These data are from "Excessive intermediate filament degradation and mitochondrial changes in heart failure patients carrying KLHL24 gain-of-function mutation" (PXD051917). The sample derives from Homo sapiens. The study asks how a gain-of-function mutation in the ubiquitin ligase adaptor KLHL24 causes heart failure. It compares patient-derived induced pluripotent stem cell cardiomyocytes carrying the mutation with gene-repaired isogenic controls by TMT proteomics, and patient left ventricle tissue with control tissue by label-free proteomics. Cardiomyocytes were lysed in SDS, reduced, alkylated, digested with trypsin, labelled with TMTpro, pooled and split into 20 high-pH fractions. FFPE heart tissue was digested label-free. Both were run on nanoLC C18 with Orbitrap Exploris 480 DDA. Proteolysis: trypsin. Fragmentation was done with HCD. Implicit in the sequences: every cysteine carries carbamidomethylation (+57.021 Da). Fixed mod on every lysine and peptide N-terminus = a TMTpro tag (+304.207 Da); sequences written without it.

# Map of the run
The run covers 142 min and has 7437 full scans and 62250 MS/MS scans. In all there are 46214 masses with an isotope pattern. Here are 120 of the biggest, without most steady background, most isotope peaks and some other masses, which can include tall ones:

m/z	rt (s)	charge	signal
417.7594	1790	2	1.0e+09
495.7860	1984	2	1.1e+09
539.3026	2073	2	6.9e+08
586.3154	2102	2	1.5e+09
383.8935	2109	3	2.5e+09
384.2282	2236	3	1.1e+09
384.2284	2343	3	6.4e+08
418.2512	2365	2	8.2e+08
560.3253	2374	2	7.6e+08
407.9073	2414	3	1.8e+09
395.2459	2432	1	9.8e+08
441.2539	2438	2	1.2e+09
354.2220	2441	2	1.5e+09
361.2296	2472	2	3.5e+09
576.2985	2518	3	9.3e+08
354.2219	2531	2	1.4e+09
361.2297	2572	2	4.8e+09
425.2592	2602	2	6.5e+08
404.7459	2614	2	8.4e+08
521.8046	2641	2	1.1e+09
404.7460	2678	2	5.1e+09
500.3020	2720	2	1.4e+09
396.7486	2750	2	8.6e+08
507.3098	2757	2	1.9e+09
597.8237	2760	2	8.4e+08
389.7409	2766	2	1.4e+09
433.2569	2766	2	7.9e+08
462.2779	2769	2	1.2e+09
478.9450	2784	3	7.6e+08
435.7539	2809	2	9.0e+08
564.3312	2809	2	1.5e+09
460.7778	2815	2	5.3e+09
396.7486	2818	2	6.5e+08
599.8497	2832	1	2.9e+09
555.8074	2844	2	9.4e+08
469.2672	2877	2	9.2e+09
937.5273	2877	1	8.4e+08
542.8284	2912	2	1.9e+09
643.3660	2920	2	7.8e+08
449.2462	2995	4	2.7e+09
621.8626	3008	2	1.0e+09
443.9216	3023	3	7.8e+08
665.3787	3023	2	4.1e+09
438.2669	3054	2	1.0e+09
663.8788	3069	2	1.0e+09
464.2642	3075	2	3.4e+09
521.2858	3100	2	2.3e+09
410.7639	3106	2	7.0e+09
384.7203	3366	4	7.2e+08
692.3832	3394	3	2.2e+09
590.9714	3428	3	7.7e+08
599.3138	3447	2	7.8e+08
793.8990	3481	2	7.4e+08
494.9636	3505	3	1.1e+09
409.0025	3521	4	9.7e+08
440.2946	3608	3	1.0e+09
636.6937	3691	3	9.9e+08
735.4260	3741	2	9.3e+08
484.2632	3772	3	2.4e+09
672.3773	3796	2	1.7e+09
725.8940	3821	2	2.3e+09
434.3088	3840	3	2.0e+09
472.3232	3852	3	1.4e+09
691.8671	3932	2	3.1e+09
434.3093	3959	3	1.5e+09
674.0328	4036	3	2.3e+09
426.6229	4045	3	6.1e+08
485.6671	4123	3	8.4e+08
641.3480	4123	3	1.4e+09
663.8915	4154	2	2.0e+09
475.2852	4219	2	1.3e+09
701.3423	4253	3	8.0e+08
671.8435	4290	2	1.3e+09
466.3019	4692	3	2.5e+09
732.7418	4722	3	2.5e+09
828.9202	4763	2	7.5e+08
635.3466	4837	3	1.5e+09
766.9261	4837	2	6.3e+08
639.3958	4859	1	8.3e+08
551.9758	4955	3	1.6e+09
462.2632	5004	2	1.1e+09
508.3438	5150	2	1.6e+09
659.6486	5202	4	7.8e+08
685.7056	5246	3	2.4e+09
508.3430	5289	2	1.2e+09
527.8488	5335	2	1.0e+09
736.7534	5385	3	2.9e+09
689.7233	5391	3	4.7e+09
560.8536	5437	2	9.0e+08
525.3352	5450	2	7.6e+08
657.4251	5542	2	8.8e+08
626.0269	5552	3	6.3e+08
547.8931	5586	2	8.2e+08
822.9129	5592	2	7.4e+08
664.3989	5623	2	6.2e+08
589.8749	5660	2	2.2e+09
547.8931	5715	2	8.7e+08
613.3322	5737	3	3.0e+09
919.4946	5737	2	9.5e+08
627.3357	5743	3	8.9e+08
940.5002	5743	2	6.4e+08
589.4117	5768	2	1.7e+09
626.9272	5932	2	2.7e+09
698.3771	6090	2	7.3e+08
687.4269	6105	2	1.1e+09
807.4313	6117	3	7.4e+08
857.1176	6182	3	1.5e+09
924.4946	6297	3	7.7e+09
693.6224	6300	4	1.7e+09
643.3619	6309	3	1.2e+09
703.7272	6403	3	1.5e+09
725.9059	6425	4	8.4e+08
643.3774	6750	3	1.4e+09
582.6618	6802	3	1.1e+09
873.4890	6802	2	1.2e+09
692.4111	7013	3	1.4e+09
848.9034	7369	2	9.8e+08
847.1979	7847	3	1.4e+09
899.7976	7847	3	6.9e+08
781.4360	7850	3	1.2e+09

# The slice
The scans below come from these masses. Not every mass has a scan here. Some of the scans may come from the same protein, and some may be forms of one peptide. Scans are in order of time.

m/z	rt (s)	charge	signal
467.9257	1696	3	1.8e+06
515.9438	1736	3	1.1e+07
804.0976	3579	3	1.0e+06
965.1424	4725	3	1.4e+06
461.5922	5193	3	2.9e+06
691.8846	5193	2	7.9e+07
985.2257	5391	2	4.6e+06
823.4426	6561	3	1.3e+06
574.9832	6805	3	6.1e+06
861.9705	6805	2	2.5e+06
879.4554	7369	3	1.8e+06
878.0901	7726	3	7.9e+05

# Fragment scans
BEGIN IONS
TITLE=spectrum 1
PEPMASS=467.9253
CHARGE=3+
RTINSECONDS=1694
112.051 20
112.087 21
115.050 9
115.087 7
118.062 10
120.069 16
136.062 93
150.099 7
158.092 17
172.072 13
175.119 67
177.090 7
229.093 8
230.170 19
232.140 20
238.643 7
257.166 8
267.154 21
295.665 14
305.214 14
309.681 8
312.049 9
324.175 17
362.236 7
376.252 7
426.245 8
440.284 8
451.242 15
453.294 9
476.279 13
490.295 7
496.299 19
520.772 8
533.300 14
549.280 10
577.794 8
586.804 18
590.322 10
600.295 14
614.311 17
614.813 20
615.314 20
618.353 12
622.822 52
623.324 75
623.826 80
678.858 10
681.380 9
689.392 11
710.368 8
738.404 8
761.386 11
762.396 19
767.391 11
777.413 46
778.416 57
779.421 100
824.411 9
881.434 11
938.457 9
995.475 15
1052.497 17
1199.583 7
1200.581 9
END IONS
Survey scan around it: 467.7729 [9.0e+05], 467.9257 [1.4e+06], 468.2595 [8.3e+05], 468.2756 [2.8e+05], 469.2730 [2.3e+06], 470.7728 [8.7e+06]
Call: GGGGGGGGGAPR(me2)GR
Match confidence: 90%
From: Serine/arginine-rich splicing factor 1 (SRSF1, Q07955)
Explained peaks:
- 112.087: immonium R-17
- 158.092: y1-17
- 175.119: y1
- 232.140: y2
- 257.166: y4^2
- 305.214: cleaved tag
- 362.236: b1
- 476.279: b3
- 496.299: y4-17
- 520.772: y13^2
- 533.300: b4
- 590.322: b5
- 681.380: y7-17
- 738.404: y8-17
- 761.386: b8

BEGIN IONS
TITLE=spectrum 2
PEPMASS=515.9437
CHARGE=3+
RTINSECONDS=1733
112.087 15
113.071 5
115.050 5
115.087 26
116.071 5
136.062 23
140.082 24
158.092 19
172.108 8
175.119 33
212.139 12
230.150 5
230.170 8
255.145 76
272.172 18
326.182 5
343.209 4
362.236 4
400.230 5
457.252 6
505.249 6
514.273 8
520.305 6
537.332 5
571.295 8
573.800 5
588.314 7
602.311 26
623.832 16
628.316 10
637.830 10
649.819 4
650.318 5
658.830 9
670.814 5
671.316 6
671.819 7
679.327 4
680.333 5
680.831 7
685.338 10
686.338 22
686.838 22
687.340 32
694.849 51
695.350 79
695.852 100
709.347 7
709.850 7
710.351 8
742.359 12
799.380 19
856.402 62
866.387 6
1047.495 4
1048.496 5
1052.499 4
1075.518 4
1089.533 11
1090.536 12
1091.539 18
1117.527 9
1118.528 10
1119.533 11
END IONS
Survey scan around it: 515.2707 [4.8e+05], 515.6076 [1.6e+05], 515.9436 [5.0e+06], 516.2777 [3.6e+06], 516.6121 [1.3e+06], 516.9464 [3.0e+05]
Call: GTGR(me)GGGGGGGGGAPR
Match confidence: 90%
From: Serine/arginine-rich splicing factor 1 (SRSF1, Q07955)
Explained peaks:
- 112.087: immonium R-17
- 158.092: y1-17
- 172.108: y3^2
- 175.119: y1
- 255.145: y2-17
- 272.172: y2
- 326.182: y3-17
- 343.209: y3
- 362.236: b1
- 400.230: y4
- 457.252: y5
- 505.249: y13-17^2
- 514.273: y6
- 520.305: b3
- 571.295: y7
- 573.800: b12^2
- 602.311: b13^2
- 628.316: y8
- 637.830: b14^2
- 685.338: y9
- 742.359: y10
- 799.380: y11
- 856.402: y12

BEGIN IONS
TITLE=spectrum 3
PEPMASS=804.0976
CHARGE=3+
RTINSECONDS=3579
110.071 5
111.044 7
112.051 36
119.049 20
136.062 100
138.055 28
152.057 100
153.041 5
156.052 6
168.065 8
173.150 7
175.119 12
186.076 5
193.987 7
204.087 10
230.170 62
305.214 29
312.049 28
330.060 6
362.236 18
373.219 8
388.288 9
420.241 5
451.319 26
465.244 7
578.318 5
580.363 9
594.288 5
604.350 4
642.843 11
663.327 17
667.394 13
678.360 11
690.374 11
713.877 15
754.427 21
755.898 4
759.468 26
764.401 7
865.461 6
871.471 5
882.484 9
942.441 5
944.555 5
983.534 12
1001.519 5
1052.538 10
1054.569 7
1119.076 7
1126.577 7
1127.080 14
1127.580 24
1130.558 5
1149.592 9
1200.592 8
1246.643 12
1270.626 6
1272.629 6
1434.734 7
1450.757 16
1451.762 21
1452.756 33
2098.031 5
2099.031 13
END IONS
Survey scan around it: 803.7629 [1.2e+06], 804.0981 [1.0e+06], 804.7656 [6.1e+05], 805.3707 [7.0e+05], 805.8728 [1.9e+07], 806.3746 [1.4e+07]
Call: CEKEEAATQSSEK picked at isotope +1
Match confidence: 99%
From: Trafficking protein particle complex subunit 8 (TRAPPC8, Q9Y2L5)
Explained peaks:
- 305.214: cleaved tag
- 451.319: y1
- 465.244: b1
- 578.318: b4^2
- 580.363: y2
- 594.288: b2
- 642.843: b5^2
- 667.394: y3
- 678.360: b6^2
- 713.877: b7^2
- 754.427: y4
- 764.401: b8^2
- 865.461: y5-17
- 882.484: y5
- 983.534: y6
- 1054.569: y7

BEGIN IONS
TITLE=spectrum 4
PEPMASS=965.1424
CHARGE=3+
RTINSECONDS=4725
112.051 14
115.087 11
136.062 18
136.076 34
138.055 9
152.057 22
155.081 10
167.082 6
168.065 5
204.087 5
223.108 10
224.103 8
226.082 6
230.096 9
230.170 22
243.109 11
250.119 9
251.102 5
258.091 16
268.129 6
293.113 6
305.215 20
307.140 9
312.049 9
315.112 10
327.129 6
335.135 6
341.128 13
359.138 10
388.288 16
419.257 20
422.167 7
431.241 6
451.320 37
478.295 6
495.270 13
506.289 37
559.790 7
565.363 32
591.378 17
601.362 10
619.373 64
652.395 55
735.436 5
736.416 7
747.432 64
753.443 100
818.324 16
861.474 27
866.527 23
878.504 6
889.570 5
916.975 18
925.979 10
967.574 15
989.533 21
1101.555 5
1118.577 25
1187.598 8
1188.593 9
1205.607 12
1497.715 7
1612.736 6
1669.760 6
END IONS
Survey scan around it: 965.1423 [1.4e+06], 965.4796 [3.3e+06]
Call: NSIQNQESYEDGPCTITSNK
Match confidence: 99%
From: Trafficking protein particle complex subunit 8 (TRAPPC8, Q9Y2L5)
Explained peaks:
- 136.076: immonium Y
- 155.081: int GP
- 223.108: int SY-28
- 230.096: int PC-28
- 243.109: int QN
- 251.102: int SY
- 258.091: int PC
- 293.113: int YE
- 305.215: cleaved tag
- 315.112: int GPC
- 341.128: int PCT-18
- 359.138: int PCT
- 419.257: b1
- 451.320: y1
- 478.295: a2
- 506.289: b2
- 565.363: y2
- 591.378: a3
- 601.362: b3-18
- 619.373: b3
- 652.395: y3
- 735.436: y4-18
- 736.416: y4-17
- 747.432: b4
- 753.443: y4
- 861.474: b5
- 866.527: y5
- 967.574: y6
- 989.533: b6
- 1101.555: b7-17
- 1118.577: b7
- 1187.598: b8-18
- 1188.593: b8-18 iso1
- 1205.607: b8
- 1497.715: b10
- 1612.736: b11
- 1669.760: b12

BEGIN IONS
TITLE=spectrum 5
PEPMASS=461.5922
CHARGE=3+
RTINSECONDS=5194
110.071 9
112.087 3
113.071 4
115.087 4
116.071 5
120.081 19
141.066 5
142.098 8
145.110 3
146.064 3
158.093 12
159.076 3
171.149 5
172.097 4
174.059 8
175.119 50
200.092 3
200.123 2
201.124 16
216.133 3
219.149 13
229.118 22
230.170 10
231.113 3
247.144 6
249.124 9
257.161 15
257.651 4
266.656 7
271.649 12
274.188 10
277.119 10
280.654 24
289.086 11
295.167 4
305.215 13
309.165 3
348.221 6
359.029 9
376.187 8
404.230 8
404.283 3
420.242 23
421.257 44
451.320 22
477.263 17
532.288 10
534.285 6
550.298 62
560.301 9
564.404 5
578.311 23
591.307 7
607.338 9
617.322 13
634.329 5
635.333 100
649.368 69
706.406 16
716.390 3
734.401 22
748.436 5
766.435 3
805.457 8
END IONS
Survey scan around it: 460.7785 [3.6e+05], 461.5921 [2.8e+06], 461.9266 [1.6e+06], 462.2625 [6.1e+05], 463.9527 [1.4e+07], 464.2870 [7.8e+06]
Call: DGTGVVEFVR
Match confidence: 99%
From: Serine/arginine-rich splicing factor 1 (SRSF1, Q07955)
Explained peaks:
- 112.087: immonium R-17
- 120.081: immonium F
- 141.066: int GT-18
- 158.093: y1-17
- 159.076: int GT
- 175.119: y1
- 201.124: int VE-28
- 219.149: int FV-28
- 229.118: int VE
- 247.144: int FV
- 249.124: int EF-28
- 257.161: y2-17
- 274.188: y2
- 277.119: int EF
- 305.215: cleaved tag
- 376.187: int VEF
- 404.230: y3-17
- 420.242: b1
- 421.257: y3
- 477.263: b2
- 532.288: y4-18
- 550.298: y4
- 560.301: b3-18
- 578.311: b3
- 607.338: a4
- 617.322: b4-18
- 635.333: b4
- 649.368: y5
- 706.406: a5
- 716.390: b5-18
- 734.401: b5
- 748.436: y6
- 805.457: y7

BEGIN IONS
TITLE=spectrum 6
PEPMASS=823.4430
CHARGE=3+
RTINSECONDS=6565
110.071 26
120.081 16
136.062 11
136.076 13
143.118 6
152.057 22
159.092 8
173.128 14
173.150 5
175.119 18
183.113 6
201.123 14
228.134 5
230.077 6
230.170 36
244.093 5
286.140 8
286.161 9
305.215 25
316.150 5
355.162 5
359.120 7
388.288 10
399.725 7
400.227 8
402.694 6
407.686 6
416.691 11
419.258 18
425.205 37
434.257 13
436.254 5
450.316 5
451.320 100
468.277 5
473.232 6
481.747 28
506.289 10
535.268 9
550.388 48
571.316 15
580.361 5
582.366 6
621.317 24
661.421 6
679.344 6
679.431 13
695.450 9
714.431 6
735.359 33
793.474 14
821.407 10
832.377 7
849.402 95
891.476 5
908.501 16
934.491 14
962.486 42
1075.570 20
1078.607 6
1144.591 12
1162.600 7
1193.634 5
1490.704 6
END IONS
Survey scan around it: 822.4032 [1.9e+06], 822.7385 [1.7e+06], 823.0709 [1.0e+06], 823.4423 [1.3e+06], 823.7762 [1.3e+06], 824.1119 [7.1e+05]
Call: NSDNNLLSLDGLDNEVK
Match confidence: 99%
From: Trafficking protein particle complex subunit 8 (TRAPPC8, Q9Y2L5)
Explained peaks:
- 173.128: int LS-28
- 183.113: int LS-18
- 201.123: int LS
- 228.134: int NL
- 230.077: int DN
- 244.093: int NE
- 286.140: int LDG
- 305.215: cleaved tag
- 316.150: int SLD
- 359.120: int DNE
- 419.258: b1
- 451.320: y1
- 506.289: b2
- 550.388: y2
- 621.317: b3
- 661.421: y3-18
- 679.431: y3
- 735.359: b4
- 793.474: y4
- 821.407: a5
- 832.377: b5-17
- 849.402: b5
- 891.476: y5-17
- 908.501: y5
- 934.491: a6
- 962.486: b6
- 1075.570: b7
- 1078.607: y7
- 1144.591: b8-18
- 1162.600: b8
- 1193.634: y8

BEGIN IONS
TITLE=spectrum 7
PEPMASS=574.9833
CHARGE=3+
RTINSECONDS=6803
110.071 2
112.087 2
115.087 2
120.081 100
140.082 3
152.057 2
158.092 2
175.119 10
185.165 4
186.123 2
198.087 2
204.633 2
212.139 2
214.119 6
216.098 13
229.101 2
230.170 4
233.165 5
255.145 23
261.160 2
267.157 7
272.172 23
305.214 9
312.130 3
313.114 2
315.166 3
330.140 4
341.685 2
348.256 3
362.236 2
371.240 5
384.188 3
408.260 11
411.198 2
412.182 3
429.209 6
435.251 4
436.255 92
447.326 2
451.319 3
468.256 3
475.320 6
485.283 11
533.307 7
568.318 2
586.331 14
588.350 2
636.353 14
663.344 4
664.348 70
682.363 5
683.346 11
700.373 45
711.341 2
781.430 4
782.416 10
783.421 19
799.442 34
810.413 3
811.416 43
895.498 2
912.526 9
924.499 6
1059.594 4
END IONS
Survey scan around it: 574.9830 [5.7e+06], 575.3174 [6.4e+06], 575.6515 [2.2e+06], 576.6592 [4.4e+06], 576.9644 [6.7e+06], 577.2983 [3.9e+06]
Call: MPMFIVNTNVPR
Match confidence: 99%
From: Macrophage migration inhibitory factor (MIF, P14174)
Explained peaks:
- 112.087: immonium R-17
- 120.081: immonium F
- 158.092: y1-17
- 175.119: y1
- 186.123: y3^2
- 198.087: int NT-18
- 214.119: int VN
- 216.098: int NT
- 229.101: int PM
- 233.165: int FI-28
- 255.145: y2-17
- 261.160: int FI
- 272.172: y2
- 305.214: cleaved tag
- 312.130: int NTN-18
- 315.166: int VNT
- 330.140: int NTN
- 341.685: y6-18^2
- 371.240: y3
- 408.260: a1
- 429.209: int VNTN
- 436.255: b1
- 468.256: y4-17
- 485.283: y4
- 533.307: b2
- 568.318: y5-18
- 586.331: y5
- 636.353: a3
- 664.348: b3
- 682.363: y6-18
- 683.346: y6-17
- 700.373: y6
- 781.430: y7-18
- 782.416: y7-17
- 783.421: a4
- 799.442: y7
- 811.416: b4
- 895.498: y8-17
- 912.526: y8
- 924.499: b5
- 1059.594: y9

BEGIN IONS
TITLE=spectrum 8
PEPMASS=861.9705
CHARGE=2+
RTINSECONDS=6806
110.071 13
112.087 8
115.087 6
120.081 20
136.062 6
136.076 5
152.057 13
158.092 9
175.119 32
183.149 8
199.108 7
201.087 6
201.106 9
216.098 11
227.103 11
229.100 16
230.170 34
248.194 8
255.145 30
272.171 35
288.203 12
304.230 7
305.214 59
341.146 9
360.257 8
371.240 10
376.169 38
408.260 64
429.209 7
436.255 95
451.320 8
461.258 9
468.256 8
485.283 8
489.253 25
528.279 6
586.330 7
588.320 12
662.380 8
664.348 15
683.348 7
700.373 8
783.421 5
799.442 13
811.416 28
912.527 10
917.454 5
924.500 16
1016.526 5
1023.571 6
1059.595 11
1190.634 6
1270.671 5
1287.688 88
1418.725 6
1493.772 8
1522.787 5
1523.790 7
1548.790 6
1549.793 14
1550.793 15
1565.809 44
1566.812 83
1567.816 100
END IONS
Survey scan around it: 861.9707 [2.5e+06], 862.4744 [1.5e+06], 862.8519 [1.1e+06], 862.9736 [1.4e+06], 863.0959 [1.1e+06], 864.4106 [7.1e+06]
Same neutral mass as scan 7, in a different charge state and at about the same time. Shared peaks include that scan's y2, y3, y4, y5, y6, y7, y8 and y9.
Call: MPMFIVNTNVPR
Match confidence: 99%
From: Macrophage migration inhibitory factor (MIF, P14174)
Explained peaks:
- 112.087: immonium R-17
- 120.081: immonium F
- 158.092: y1-17
- 175.119: y1
- 201.106: int PM-28
- 216.098: int NT
- 229.100: int PM
- 255.145: y2-17
- 272.171: y2
- 305.214: cleaved tag
- 371.240: y3
- 376.169: int PMF
- 408.260: a1
- 429.209: int VNTN
- 436.255: b1
- 468.256: y4-17
- 485.283: y4
- 489.253: int PMFI
- 586.330: y5
- 588.320: int PMFIV
- 664.348: b3
- 683.348: y6-17
- 700.373: y6
- 783.421: a4
- 799.442: y7
- 811.416: b4
- 912.527: y8
- 924.500: b5
- 1023.571: b6
- 1059.595: y9
- 1190.634: y10
- 1270.671: y11-17
- 1287.688: y11

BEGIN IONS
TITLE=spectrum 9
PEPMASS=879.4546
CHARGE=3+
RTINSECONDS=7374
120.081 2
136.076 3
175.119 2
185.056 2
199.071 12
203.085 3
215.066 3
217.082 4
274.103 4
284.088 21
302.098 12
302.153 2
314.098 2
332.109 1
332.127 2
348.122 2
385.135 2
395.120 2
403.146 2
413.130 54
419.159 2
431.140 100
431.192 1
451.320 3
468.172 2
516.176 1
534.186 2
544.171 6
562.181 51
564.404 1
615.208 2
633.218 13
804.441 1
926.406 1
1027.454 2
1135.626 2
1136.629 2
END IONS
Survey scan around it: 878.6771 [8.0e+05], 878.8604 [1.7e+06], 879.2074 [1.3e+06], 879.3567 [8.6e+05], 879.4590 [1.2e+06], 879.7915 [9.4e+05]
Call: EFDDDTYDNDIALLQLK
Match confidence: 90%
From: Tissue-type plasminogen activator (PLAT, P00750)
Explained peaks:
- 120.081: immonium F
- 136.076: immonium Y
- 451.320: y1
- 564.404: y2
- 926.406: b5
- 1027.454: b6

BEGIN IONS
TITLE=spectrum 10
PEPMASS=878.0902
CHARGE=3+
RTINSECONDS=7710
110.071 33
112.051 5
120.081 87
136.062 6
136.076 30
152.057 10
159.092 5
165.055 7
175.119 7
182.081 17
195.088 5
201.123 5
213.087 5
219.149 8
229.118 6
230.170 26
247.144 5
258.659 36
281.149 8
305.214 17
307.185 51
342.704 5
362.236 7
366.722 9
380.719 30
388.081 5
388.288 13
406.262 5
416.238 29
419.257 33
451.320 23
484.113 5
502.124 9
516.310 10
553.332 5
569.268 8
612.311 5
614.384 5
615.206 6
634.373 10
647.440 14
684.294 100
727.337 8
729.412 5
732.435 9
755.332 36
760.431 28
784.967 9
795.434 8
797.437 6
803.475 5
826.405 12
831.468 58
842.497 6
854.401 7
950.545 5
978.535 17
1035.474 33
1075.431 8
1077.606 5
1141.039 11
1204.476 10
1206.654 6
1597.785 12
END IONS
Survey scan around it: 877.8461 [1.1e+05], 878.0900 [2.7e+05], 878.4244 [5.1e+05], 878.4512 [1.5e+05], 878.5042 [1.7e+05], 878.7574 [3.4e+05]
Call: GGPPFAFVEFEDPRDAEDAVY
Match confidence: 99%
From: Serine/arginine-rich splicing factor 1 (SRSF1, Q07955)
Explained peaks:
- 120.081: immonium F
- 136.076: immonium Y
- 182.081: y1
- 281.149: y2
- 305.214: cleaved tag
- 362.236: b1
- 419.257: b2
- 516.310: b3
- 569.268: int PRDAE
- 684.294: int PRDAED
- 732.435: a5
- 760.431: b5
- 803.475: a6
- 831.468: b6
- 950.545: a7
- 978.535: b7
- 1035.474: y9
- 1077.606: b8
- 1141.039: b18^2
- 1206.654: b9
- 1597.785: b12

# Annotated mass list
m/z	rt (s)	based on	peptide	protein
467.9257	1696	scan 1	GGGGGGGGGAPR(me2)GR	SRSF1
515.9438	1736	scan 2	GTGR(me)GGGGGGGGGAPR	SRSF1
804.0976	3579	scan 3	CEKEEAATQSSEK picked at isotope +1	TRAPPC8
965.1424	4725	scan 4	NSIQNQESYEDGPCTITSNK	TRAPPC8
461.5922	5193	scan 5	DGTGVVEFVR	SRSF1
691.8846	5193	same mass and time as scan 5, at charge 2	DGTGVVEFVR	SRSF1
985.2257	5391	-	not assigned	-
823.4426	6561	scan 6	NSDNNLLSLDGLDNEVK	TRAPPC8
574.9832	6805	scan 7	MPMFIVNTNVPR	MIF
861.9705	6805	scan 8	MPMFIVNTNVPR	MIF
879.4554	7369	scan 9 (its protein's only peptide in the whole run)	EFDDDTYDNDIALLQLK	PLAT (rests on one peptide)
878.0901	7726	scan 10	GGPPFAFVEFEDPRDAEDAVY	SRSF1

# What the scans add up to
- Scans 1, 2, 5 and 10: 4 peptides of Serine/arginine-rich splicing factor 1 (SRSF1, Q07955). These scans cover residues 52-72, 94-111 and 155-164 of its 248 residues.
- Scans 3, 4 and 6: 3 peptides of Trafficking protein particle complex subunit 8 (TRAPPC8, Q9Y2L5). These scans cover residues 252-288 and 1163-1175 of its 1435 residues.